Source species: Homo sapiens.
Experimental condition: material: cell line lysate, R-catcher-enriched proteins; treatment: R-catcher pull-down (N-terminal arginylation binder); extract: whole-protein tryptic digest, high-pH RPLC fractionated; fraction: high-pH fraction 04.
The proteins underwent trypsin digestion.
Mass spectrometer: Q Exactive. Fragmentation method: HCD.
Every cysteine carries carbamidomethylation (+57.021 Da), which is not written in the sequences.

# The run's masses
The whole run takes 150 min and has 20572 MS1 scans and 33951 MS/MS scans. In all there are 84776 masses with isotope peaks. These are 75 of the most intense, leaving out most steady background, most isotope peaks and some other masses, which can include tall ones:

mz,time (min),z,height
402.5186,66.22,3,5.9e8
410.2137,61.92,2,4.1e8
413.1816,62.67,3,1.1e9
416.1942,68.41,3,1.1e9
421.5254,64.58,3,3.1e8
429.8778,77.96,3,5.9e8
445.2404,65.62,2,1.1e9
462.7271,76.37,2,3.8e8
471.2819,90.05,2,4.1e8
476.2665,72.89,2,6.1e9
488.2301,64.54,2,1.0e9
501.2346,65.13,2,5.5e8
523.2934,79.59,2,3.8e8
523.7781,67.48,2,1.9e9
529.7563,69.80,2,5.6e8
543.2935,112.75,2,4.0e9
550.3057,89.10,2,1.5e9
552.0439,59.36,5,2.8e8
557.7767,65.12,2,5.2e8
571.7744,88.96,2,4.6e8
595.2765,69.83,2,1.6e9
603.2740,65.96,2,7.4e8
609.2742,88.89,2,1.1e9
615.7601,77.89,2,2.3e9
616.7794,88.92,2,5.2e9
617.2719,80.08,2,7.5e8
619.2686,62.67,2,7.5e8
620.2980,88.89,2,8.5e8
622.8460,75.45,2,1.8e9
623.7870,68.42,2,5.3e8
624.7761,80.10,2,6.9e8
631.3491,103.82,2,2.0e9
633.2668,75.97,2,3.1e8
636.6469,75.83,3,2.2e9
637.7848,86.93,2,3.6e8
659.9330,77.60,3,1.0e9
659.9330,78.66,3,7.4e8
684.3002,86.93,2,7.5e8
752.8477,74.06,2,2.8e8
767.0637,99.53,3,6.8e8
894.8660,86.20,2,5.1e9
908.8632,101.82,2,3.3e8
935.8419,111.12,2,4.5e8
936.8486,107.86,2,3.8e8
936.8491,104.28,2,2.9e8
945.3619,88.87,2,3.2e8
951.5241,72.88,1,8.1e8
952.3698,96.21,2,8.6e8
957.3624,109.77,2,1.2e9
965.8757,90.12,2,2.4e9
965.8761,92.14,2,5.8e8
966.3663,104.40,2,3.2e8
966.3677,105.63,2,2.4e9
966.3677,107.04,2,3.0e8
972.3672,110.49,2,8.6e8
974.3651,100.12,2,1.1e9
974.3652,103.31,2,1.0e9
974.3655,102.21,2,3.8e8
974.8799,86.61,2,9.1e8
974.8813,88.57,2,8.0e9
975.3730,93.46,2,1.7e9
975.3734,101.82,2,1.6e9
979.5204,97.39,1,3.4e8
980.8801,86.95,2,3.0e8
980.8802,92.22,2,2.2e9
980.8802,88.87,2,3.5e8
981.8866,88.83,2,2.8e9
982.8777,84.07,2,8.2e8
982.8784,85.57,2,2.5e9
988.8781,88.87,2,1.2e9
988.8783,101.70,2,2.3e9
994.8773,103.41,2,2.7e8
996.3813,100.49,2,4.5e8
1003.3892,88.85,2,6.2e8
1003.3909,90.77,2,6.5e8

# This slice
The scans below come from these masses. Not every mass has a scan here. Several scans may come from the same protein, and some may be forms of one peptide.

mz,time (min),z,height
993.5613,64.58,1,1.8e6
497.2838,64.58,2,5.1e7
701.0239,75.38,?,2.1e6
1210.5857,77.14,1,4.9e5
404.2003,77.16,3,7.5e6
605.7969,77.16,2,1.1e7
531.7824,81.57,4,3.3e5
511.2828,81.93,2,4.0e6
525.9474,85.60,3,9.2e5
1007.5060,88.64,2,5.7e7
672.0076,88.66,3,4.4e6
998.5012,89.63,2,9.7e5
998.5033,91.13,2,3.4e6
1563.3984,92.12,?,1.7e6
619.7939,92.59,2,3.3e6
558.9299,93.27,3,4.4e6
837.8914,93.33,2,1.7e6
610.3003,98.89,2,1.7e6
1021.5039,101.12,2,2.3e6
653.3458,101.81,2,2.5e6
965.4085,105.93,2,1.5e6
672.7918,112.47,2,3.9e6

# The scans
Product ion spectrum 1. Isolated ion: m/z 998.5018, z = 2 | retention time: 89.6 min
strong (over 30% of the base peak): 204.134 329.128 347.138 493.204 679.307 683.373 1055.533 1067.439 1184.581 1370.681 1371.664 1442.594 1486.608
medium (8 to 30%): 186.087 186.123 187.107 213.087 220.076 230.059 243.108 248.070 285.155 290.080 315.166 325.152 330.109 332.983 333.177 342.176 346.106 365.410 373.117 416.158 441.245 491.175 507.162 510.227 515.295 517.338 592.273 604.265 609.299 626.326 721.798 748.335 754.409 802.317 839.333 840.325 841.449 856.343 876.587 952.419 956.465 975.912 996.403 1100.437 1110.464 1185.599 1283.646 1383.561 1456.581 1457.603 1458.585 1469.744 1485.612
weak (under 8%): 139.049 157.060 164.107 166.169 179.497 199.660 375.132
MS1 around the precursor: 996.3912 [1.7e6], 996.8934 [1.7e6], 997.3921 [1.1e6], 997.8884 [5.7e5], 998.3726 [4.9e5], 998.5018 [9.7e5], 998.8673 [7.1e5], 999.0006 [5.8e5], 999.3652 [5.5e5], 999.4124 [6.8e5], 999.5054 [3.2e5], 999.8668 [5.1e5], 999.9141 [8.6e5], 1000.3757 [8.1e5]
Plausible peptides: {"GQVGGQVSVEVDSAPGTD[Dehydrated]LAK": 0.70, "GQVGGQVSVEVDSAPGT[Dehydrated]DLAK": 0.15}
Localization is not certain.
Ions assigned (first sequence): 683.37 y(7) | 1370.68 y(14) | 1184.58 y(12) | 1055.53 y(11) | 1283.65 y(13) | 1469.74 y(15) | 186.09 b(2) | 956.47 y(10) | 626.33 b(7) | 315.17 QVS internal | 841.45 y(9) | 342.18 b(4) | 243.11 GGQ internal | 510.23 b(6)-NH3 | 609.30 b(7)-NH3 | 285.16 b(3) | 754.41 y(8) | 325.15 b(4)-NH3

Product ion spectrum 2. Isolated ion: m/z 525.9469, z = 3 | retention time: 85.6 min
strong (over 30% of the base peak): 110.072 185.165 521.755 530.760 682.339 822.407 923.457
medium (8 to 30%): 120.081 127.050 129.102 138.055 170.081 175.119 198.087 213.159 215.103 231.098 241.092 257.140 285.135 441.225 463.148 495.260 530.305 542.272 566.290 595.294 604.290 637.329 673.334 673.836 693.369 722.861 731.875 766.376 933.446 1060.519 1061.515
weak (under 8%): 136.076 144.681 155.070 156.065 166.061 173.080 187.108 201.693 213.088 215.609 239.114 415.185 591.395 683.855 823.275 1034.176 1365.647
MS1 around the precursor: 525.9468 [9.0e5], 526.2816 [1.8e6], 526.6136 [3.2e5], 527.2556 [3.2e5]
Plausible peptides: {"LVGVFHTEYGALNR": 0.99}
Ions assigned: 185.17 a(2) | 923.46 y(8) | 682.34 y(12)++ | 822.41 y(7) | 110.07 imm. H | 530.76 y(9)++ | 521.76 y(9)-H2O++ | 285.14 FH internal | 530.31 y(5) | 693.37 y(6) | 673.84 y(12)-NH3++ | 673.33 y(12)-H2O++ | 120.08 imm. F | 213.16 b(2) | 231.10 TE internal | 731.88 y(13)++ | 1061.52 y(9) iso1 | 595.29 y(10)-H2O++ | 257.14 y(5)-NH3++ | 1060.52 y(9) | 175.12 y(1) | 604.29 y(10)++ | 722.86 y(13)-H2O++ | 441.23 GVFH internal | 136.08 imm. Y | 213.09 TE-H2O internal | 239.11 HT internal

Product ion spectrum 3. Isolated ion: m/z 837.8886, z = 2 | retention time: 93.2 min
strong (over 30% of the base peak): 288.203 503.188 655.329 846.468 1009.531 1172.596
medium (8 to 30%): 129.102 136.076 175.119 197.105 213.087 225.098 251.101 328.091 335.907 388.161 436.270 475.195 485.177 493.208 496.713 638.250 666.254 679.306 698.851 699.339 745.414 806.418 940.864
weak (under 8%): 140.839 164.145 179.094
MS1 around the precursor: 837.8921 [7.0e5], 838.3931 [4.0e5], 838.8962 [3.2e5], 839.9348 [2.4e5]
Plausible peptides: {"DYSHYYTTIQDLR": 0.99}
Ions assigned: 1172.60 y(9) | 1009.53 y(8) | 288.20 y(2) | 503.19 b(4) | 655.33 y(10)++ | 846.47 y(7) | 745.41 y(6) | 475.20 a(4) | 666.25 b(5) | 698.85 y(11)++ | 175.12 y(1) | 251.10 a(2) | 485.18 b(4)-H2O | 225.10 SH internal | 388.16 YSH internal | 136.08 imm. Y | 197.11 SH-CO internal

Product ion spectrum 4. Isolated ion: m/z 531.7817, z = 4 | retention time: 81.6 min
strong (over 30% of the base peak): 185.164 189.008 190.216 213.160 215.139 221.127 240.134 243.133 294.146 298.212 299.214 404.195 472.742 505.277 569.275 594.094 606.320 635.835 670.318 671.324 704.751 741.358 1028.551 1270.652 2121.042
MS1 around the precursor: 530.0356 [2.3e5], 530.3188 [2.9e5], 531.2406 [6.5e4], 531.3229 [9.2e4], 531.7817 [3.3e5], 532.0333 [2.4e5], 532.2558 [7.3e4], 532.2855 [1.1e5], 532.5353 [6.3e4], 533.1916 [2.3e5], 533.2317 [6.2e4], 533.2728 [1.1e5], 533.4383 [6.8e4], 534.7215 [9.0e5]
Plausible peptides: {"LEKPPKEGVYELATFQM[Oxidation]K": 0.90}
Ions assigned: 569.28 y(4) | 215.14 a(2) | 635.84 b(11)++ | 670.32 y(5) | 741.36 y(6) | 243.13 b(2) | 1270.65 b(11) | 294.15 y(2) | 505.28 y(4)-CH4SO | 606.32 y(5)-CH4SO | 404.20 y(3)-H2O

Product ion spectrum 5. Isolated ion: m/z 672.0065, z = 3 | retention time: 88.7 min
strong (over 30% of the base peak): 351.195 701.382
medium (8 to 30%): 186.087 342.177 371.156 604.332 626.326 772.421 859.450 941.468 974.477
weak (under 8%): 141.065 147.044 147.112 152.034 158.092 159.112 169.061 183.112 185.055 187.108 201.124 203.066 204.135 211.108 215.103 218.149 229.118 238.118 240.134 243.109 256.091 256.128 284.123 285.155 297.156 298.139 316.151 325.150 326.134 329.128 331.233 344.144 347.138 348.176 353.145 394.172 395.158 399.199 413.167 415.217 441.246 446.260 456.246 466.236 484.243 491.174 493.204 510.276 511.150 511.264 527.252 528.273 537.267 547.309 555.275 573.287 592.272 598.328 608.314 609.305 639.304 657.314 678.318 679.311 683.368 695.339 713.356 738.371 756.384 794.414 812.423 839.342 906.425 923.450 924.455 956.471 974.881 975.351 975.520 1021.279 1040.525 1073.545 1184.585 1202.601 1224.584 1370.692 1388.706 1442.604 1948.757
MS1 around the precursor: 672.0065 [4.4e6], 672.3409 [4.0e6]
Plausible peptides: {"GQVGGQVSVEVDSAPGTDLAK": 0.99}
Ions assigned: 701.38 y(7) | 351.20 y(7)++ | 186.09 b(2) | 974.48 y(10) | 371.16 DSAP internal | 859.45 y(9) | 604.33 y(6) | 772.42 y(8) | 941.47 b(10) | 626.33 b(7) | 342.18 b(4) | 169.06 b(2)-NH3 | 243.11 GGQ internal | 1073.55 y(11) | 285.16 b(3) | 484.24 PGTDL internal | 555.28 PGTDLA internal | 812.42 b(9) | 187.11 VS internal | 695.34 b(8)-H2O | 331.23 y(3) | 527.25 b(6) | 713.36 b(8) | 325.15 b(4)-NH3 | 683.37 y(7)-H2O | 201.12 y(2)-NH3 | 316.15 SVE internal | 229.12 VE internal | 159.11 VS-CO internal | 528.27 y(11)-H2O++ | 326.13 EVD-H2O internal | 547.31 y(5) | 211.11 VE-H2O internal | 956.47 y(10)-H2O | 185.06 DS-H2O internal | 794.41 b(9)-H2O | 924.46 b(10)-H2O iso1 | 923.45 b(10)-H2O | 344.14 EVD internal | 215.10 VD internal | 256.13 SAP internal | 415.22 VSVE internal | 147.11 y(1) | 446.26 y(4) | 1040.53 b(11) | 238.12 SAP-H2O internal | 1184.59 y(12)-H2O | 298.14 SVE-H2O internal | 203.07 DS internal | 218.15 y(2) | 1224.58 b(13)-H2O | 399.20 b(5) | 598.33 a(7) | 608.31 b(7)-H2O | 158.09 a(2)

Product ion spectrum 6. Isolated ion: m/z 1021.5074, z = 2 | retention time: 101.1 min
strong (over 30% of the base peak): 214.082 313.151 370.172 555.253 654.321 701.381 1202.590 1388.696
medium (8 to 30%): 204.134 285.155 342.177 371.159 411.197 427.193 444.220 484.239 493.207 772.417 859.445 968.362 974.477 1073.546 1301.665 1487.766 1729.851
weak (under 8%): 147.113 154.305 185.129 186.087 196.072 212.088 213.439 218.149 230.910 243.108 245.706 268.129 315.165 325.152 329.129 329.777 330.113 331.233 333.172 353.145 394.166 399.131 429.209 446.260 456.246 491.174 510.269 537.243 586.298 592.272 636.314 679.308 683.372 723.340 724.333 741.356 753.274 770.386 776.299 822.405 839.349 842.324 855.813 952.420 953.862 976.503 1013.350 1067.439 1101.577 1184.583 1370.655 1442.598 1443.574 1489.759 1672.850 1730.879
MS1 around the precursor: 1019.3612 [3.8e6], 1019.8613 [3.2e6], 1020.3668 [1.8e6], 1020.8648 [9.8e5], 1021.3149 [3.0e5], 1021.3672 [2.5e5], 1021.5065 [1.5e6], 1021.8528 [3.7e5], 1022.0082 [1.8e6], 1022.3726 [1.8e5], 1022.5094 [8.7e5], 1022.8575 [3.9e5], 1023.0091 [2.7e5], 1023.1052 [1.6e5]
Relative to scan 5, the neutral mass is about 28.00 Da heavier. The peaks in common include that scan's y(2), y(3), y(4), y(7), y(8), y(9), y(10) and y(11). Moved by the same mass: scan 5's b(3) to 313.15, b(4) to 370.17, b(5) to 427.19, b(6) to 555.25, b(7) to 654.32.
Plausible peptides: {"[Formyl]-GQVGGQVSVEVDSAPGTDLAK": 0.90}
Ions assigned: 701.38 y(7) | 654.32 b(7) | 313.15 b(3) | 1388.70 y(14) | 214.08 b(2) | 370.17 b(4) | 1202.59 y(12) | 555.25 b(6) | 974.48 y(10) | 427.19 b(5) | 342.18 a(4) | 1487.77 y(15) | 1073.55 y(11) | 859.45 y(9) | 285.16 a(3) | 772.42 y(8) | 1301.67 y(13) | 371.16 DSAP internal | 1729.85 y(18) | 484.24 PGTDL internal | 1184.58 y(12)-H2O | 186.09 a(2) | 243.11 GGQ internal | 723.34 b(8)-H2O | 822.41 b(9)-H2O | 537.24 b(6)-H2O | 724.33 b(8)-NH3 | 147.11 y(1) | 683.37 y(7)-H2O | 331.23 y(3) | 353.15 b(4)-NH3 | 446.26 y(4) | 315.17 QVS internal | 741.36 b(8) | 636.31 b(7)-H2O | 1672.85 y(17) | 196.07 b(2)-H2O | 185.13 LA internal | 218.15 y(2)

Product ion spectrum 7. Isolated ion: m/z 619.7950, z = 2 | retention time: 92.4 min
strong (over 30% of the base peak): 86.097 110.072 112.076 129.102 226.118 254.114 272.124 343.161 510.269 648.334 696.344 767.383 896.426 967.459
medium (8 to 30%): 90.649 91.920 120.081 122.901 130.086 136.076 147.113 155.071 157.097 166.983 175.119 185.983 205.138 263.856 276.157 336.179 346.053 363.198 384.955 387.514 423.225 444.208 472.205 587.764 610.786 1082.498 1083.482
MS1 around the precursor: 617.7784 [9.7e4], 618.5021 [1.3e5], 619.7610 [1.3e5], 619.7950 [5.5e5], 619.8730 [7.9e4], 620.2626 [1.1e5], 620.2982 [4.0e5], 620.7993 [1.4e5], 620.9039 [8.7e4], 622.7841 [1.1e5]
Plausible peptides: {"[Formyl]-KDAEAWFTSR": 0.80, "K[Formyl]DAEAWFTSR": 0.10}
Localization is not certain.
Ions assigned (first sequence): 767.38 y(6) | 696.34 y(5) | 272.12 b(2) | 510.27 y(4) | 896.43 y(7) | 129.10 a(1) | 967.46 y(8) | 254.11 b(2)-H2O | 343.16 b(3) | 1082.50 y(9) | 472.21 b(4) | 120.08 imm. F | 363.20 y(3) | 444.21 a(4) | 175.12 y(1) | 610.79 parent-H2O++ | 157.10 b(1)

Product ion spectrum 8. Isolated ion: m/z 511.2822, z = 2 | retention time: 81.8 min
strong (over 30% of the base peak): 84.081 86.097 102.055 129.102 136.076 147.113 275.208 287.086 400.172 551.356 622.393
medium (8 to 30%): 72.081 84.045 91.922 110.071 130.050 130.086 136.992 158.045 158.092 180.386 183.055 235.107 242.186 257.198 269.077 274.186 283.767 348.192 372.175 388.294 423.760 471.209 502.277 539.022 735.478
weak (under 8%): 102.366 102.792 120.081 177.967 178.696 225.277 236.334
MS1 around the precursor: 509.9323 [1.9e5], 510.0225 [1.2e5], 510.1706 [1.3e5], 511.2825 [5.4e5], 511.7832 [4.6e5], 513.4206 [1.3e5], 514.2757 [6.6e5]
Plausible peptides: {"[Formyl]-EELAYLKK": 0.90}
Ions assigned: 86.10 imm. L/I | 102.06 imm. E | 129.10 y(1)-H2O | 287.09 b(2) | 622.39 y(5) | 275.21 y(2) | 84.08 imm. K-NH3 | 551.36 y(4) | 400.17 b(3) | 136.08 imm. Y | 147.11 y(1) | 471.21 b(4) | 735.48 y(6) | 269.08 b(2)-H2O | 84.05 imm. E-H2O | 130.05 a(1) | 130.09 y(1)-NH3 | 388.29 y(3) | 242.19 LK internal | 348.19 LAY internal | 372.18 a(3) | 158.05 b(1) | 423.76 y(7)-H2O++ | 235.11 AY internal | 502.28 parent-H2O++ | 257.20 y(2)-H2O

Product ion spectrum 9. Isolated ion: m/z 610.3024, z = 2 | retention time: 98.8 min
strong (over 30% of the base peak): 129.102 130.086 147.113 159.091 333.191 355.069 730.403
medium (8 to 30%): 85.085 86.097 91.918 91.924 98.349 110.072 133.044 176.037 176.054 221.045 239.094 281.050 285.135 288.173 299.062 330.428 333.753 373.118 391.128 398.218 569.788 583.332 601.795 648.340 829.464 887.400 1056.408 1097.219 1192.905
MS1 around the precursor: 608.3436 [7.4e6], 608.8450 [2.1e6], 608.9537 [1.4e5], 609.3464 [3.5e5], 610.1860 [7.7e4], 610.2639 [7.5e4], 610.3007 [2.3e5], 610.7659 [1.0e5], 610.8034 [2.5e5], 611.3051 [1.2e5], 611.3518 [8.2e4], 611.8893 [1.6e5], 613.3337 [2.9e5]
Plausible peptides: {"[Formyl]-M[Oxidation]NTVFHIWK": 0.90}
Ions assigned: 147.11 y(1) | 333.19 y(2) | 730.40 y(5) | 129.10 y(1)-H2O | 130.09 y(1)-NH3 | 159.09 imm. W | 373.12 b(3)-H2O | 176.04 b(1) | 583.33 y(4) | 391.13 b(3) | 110.07 imm. H | 398.22 FHI internal | 829.46 y(6) | 86.10 imm. L/I | 285.14 FH internal | 887.40 b(7)

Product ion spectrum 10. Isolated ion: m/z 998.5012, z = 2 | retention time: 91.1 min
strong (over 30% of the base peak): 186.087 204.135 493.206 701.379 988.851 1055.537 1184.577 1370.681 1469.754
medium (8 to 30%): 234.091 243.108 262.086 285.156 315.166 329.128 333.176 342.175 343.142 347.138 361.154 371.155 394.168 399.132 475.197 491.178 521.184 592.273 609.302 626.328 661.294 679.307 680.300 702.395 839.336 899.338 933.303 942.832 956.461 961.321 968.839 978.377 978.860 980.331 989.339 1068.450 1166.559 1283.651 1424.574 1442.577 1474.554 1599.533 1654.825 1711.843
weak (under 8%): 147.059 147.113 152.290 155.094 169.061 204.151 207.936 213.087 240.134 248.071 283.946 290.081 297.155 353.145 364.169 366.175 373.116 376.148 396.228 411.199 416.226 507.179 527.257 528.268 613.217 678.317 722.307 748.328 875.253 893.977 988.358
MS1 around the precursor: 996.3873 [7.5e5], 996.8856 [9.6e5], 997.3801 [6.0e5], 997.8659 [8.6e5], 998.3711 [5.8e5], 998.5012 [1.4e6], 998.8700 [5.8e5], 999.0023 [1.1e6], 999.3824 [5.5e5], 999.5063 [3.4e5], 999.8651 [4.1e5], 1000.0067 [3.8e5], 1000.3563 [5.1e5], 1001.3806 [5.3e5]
Relative to scan 5, this peptide measures about 18.01 Da lighter. The peaks in common include scan 5's b(2), b(3), b(4), b(6), b(7), y(1) and y(7). Moved by the same mass: that scan's y(10) to 956.46, y(11) to 1055.54.
Plausible peptides: {"GQVGGQVSVEVD[Dehydrated]SAPGTDLAK": 0.70, "GQVGGQVSVEVDS[Dehydrated]APGTDLAK": 0.15}
Localization is not certain.
Ions assigned (first sequence): 1370.68 y(14) | 701.38 y(7) | 1184.58 y(12) | 186.09 b(2) | 1055.54 y(11) | 1469.75 y(15) | 1283.65 y(13) | 956.46 y(10) | 342.18 b(4) | 315.17 QVS internal | 285.16 b(3) | 1711.84 y(18) | 626.33 b(7) | 243.11 GGQ internal | 1654.83 y(17) | 1166.56 y(12)-H2O | 609.30 b(7)-NH3 | 371.16 PGTD internal | 527.26 b(6) | 169.06 b(2)-NH3 | 528.27 y(11)++ | 353.15 D[Dehydrated]SAP internal | 297.16 QVS-H2O internal | 147.11 y(1)

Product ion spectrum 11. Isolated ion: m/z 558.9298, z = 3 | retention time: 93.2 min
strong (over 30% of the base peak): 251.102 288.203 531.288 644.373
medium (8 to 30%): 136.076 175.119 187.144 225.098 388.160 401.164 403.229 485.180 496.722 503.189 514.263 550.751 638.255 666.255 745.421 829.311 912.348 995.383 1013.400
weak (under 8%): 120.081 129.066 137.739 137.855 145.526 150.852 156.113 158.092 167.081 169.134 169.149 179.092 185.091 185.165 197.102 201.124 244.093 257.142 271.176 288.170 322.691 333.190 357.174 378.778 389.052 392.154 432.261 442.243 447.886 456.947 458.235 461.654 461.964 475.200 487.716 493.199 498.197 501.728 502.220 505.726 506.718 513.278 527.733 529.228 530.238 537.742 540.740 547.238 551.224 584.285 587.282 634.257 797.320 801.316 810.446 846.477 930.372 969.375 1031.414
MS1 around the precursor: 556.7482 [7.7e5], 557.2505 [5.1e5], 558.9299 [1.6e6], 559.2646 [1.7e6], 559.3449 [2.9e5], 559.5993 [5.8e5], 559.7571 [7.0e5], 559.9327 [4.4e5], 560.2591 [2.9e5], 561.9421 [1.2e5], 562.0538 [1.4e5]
The same neutral mass as scan 3, in a different charge state and at about the same time. Shared peaks include that scan's b(4), b(5), y(1), y(2), y(6) and y(7).
Plausible peptides: {"DYSHYYTTIQDLR": 0.99}
Ions assigned: 288.20 y(2) | 531.29 y(4) | 644.37 y(5) | 251.10 a(2) | 666.26 b(5) | 136.08 imm. Y | 403.23 y(3) | 175.12 y(1) | 745.42 y(6) | 503.19 b(4) | 912.35 b(7)-H2O | 829.31 b(6) | 388.16 YSH internal | 514.26 y(4)-NH3 | 1013.40 b(8)-H2O | 225.10 SH internal | 638.26 a(5) | 485.18 b(4)-H2O | 930.37 b(7) | 257.14 y(4)-H2O++ | 271.18 y(2)-NH3 | 322.69 y(5)++ | 551.22 YSHY internal | 513.28 y(4)-H2O | 1031.41 b(8) | 846.48 y(7) | 158.09 y(1)-NH3 | 801.32 a(6) | 244.09 QD internal | 529.23 YYTT internal | 357.17 IQD internal | 197.10 SH-CO internal

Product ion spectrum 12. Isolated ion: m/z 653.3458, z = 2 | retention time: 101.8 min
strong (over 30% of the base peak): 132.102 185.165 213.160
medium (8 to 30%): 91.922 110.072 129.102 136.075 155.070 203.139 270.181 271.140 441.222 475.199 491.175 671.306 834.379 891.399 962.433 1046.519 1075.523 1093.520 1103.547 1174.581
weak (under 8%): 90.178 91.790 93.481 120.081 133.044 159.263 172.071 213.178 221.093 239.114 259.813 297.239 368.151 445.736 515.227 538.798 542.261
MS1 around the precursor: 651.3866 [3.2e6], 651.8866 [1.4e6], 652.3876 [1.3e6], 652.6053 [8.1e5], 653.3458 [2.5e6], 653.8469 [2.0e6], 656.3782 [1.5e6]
Plausible peptides: {"LVGVFHTEYGAL": 0.70}
Ions assigned: 185.17 a(2) | 132.10 y(1) | 213.16 b(2) | 136.08 imm. Y | 203.14 y(2) | 1093.52 y(10) | 1174.58 b(11) | 110.07 imm. H | 270.18 b(3) | 1103.55 b(10) | 1046.52 b(9) | 441.22 GVFH internal | 1075.52 y(10)-H2O | 515.23 FHTE internal | 120.08 imm. F | 221.09 YG internal | 239.11 HT internal

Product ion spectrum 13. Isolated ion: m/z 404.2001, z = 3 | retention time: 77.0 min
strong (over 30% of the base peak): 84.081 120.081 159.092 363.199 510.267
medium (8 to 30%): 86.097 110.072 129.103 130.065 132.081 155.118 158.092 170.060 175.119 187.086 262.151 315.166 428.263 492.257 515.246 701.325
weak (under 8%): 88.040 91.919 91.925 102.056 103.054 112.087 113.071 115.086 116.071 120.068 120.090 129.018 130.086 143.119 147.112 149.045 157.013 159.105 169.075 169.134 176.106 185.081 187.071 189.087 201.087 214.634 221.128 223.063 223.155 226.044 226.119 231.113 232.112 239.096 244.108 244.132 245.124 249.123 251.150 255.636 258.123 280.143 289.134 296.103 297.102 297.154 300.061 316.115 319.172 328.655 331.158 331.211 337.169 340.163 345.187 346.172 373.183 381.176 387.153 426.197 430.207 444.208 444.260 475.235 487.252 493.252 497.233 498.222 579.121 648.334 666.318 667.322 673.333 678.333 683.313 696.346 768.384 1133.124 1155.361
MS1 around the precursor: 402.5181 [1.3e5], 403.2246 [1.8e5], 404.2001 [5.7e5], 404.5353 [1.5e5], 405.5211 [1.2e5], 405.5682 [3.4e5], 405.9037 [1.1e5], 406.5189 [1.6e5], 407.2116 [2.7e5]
Plausible peptides: {"KDAEAWFTSR": 0.99}
Ions assigned: 159.09 imm. W | 120.08 imm. F | 363.20 y(3) | 510.27 y(4) | 84.08 imm. K-NH3 | 175.12 y(1) | 515.25 b(5) | 262.15 y(2) | 315.17 b(3) | 158.09 y(1)-NH3 | 492.26 y(4)-H2O | 701.33 b(6) | 245.12 y(2)-NH3 | 226.12 b(2)-H2O | 444.21 b(4) | 244.13 b(2) | 316.12 DAE internal | 487.25 a(5) | 497.23 b(5)-H2O | 426.20 b(4)-H2O | 249.12 b(5)-H2O++ | 255.64 y(4)++ | 387.15 DAEA internal | 201.09 AE internal | 345.19 y(3)-H2O | 696.35 y(5) | 340.16 y(5)-NH3++ | 102.06 imm. E | 498.22 b(5)-NH3 | 187.07 DA internal | 297.15 b(3)-H2O | 346.17 y(3)-NH3 | 673.33 a(6) | 189.09 TS internal | 678.33 y(5)-H2O | 258.12 b(5)++ | 88.04 imm. D | 683.31 b(6)-H2O | 112.09 imm. R-NH3 | 475.24 y(8)-H2O++

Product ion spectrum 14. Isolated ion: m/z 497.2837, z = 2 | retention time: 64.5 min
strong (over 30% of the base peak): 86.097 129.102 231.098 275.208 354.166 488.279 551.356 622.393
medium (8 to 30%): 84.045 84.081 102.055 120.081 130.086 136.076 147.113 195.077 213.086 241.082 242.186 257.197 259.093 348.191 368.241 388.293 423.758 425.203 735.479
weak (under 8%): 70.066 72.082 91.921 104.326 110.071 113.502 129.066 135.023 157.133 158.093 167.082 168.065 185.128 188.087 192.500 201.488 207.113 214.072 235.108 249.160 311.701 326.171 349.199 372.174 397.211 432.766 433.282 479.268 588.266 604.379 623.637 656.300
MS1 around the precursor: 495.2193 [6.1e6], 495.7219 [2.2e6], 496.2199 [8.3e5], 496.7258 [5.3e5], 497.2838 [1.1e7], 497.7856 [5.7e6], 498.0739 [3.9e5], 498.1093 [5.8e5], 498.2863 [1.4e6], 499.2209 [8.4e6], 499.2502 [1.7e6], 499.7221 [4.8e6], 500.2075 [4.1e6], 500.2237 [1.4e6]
Against scan 8, this peptide measures about 28.00 Da lighter. The peaks in common include scan 8's y(1), y(2), y(3), y(4), y(5) and y(6). Shifted by that mass: scan 8's b(2) to 259.09, b(3) to 372.17.
Plausible peptides: {"EELAYLKK": 0.99}
Ions assigned: 86.10 imm. L/I | 129.10 y(1)-H2O | 488.28 parent-H2O++ | 622.39 y(5) | 551.36 y(4) | 231.10 a(2) | 354.17 b(3)-H2O | 275.21 y(2) | 259.09 b(2) | 735.48 y(6) | 147.11 y(1) | 84.05 imm. E-H2O | 241.08 b(2)-H2O | 84.08 imm. K-NH3 | 388.29 y(3) | 102.06 a(1) | 425.20 b(4)-H2O | 348.19 LAY internal | 136.08 imm. Y | 130.09 y(1)-NH3 | 242.19 LK internal | 368.24 y(6)++ | 423.76 y(7)-H2O++ | 257.20 y(2)-H2O | 235.11 AY internal | 185.13 LA internal | 157.13 LA-CO internal | 207.11 AY-CO internal | 588.27 b(5)-H2O | 372.17 b(3) | 311.70 y(5)++ | 432.77 y(7)++

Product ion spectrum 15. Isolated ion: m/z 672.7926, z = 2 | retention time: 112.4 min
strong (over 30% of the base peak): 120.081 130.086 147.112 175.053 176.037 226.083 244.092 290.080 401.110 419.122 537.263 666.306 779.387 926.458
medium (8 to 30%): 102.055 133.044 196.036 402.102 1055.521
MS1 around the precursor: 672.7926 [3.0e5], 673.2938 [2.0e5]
Plausible peptides: {"[Formyl]-M[Oxidation]NEFLENFEK": 0.90}
Ions assigned: 290.08 b(2) | 120.08 imm. F | 926.46 y(7) | 176.04 b(1) | 779.39 y(6) | 419.12 b(3) | 666.31 y(5) | 244.09 NE internal | 537.26 y(4) | 401.11 b(3)-H2O | 147.11 y(1) | 226.08 b(2)-CH4SO | 130.09 y(1)-NH3 | 102.06 imm. E

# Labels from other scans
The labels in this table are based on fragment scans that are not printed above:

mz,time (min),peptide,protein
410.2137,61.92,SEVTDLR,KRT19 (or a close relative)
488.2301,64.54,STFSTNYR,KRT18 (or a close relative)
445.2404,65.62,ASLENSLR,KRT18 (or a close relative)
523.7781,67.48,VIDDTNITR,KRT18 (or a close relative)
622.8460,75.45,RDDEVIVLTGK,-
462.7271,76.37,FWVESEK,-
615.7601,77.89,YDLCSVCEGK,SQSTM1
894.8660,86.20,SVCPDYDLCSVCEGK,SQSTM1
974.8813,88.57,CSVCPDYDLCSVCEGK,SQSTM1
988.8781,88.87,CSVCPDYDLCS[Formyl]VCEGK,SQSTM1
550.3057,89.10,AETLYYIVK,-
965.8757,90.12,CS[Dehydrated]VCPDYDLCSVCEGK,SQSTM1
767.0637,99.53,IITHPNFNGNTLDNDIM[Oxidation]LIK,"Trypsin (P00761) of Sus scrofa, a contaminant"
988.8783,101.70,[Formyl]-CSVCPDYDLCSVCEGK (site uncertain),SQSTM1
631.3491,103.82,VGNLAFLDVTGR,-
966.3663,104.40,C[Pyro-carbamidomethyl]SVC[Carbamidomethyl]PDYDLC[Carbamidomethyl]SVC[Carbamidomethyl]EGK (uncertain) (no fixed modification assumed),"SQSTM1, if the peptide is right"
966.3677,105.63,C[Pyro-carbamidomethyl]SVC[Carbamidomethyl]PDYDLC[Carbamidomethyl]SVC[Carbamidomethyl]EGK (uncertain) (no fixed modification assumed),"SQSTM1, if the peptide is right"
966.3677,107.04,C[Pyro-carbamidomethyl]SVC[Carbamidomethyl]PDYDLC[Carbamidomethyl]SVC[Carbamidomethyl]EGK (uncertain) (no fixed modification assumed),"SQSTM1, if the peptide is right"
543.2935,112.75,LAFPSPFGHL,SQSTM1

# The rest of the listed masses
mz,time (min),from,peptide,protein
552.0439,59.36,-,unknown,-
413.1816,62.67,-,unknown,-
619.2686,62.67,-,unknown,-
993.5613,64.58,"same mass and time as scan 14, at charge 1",EELAYLKK,KRT19 (or a close relative)
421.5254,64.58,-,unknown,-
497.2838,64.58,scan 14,EELAYLKK,KRT19 (or a close relative)
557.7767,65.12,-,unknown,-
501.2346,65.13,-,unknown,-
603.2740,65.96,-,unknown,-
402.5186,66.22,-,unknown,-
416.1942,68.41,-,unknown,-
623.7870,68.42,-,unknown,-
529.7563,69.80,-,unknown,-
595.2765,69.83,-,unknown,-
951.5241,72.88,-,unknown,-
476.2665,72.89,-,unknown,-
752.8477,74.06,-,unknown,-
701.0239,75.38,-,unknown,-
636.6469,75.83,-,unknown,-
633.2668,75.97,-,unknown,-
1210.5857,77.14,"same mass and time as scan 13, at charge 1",KDAEAWFTSR,KRT19 (or a close relative)
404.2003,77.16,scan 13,KDAEAWFTSR,KRT19 (or a close relative)
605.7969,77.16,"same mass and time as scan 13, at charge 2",KDAEAWFTSR,KRT19 (or a close relative)
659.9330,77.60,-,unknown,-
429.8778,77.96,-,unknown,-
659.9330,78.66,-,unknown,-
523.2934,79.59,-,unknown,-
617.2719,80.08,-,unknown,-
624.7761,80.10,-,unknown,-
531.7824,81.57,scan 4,LEKPPKEGVYELATFQM[Oxidation]K,NIPSNAP3A
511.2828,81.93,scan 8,[Formyl]-EELAYLKK,KRT19 (or a close relative)
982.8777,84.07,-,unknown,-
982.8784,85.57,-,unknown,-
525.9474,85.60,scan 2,LVGVFHTEYGALNR,NIPSNAP3A
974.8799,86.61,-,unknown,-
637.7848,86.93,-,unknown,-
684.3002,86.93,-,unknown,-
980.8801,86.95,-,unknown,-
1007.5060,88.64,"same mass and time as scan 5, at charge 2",GQVGGQVSVEVDSAPGTDLAK,KRT19 (or a close relative)
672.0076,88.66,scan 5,GQVGGQVSVEVDSAPGTDLAK,KRT19 (or a close relative)
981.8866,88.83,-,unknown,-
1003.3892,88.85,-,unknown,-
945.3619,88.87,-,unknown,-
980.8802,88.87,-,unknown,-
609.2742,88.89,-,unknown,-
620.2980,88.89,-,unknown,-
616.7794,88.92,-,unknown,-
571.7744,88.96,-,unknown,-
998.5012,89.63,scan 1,GQVGGQVSVEVDSAPGTD[Dehydrated]LAK (site uncertain),KRT19 (or a close relative)
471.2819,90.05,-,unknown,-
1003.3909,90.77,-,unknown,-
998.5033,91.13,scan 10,GQVGGQVSVEVD[Dehydrated]SAPGTDLAK (site uncertain),KRT19 (or a close relative)
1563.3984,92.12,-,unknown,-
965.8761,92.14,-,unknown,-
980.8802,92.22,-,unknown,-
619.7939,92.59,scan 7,[Formyl]-KDAEAWFTSR (site uncertain),KRT19 (or a close relative)
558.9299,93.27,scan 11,DYSHYYTTIQDLR,KRT19 (or a close relative)
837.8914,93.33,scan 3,DYSHYYTTIQDLR,KRT19 (or a close relative)
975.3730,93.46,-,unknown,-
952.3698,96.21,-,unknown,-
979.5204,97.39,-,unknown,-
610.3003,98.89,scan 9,[Formyl]-M[Oxidation]NTVFHIWK,NIPSNAP3A
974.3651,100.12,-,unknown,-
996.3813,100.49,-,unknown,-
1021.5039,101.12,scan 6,[Formyl]-GQVGGQVSVEVDSAPGTDLAK,KRT19 (or a close relative)
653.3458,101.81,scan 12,LVGVFHTEYGAL (uncertain),"NIPSNAP3A, if the peptide is right"
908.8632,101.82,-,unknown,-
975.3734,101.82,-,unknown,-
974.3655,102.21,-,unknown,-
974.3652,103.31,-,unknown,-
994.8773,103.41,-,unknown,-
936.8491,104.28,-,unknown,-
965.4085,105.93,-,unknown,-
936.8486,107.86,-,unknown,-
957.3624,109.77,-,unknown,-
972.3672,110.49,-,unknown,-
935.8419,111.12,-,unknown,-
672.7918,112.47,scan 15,[Formyl]-M[Oxidation]NEFLENFEK,NIPSNAP3A

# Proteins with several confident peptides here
- Scans 1, 3, 5, 6, 7, 8, 10, 11, 13 and 14: 4 peptides of Keratin, type I cytoskeletal 19 (KRT19, P08727). These scans cover residues 126-138, 209-216, 227-247 and 265-274 of its 400 residues. 1 of the peptides could also come from a close relative.
- Scans 2, 4, 9 and 15: 4 peptides of Protein NipSnap homolog 3A (NIPSNAP3A, Q9UFN0). These scans cover residues 49-58, 81-89, 137-154 and 180-193 of its 247 residues. Scan 12 may belong here too.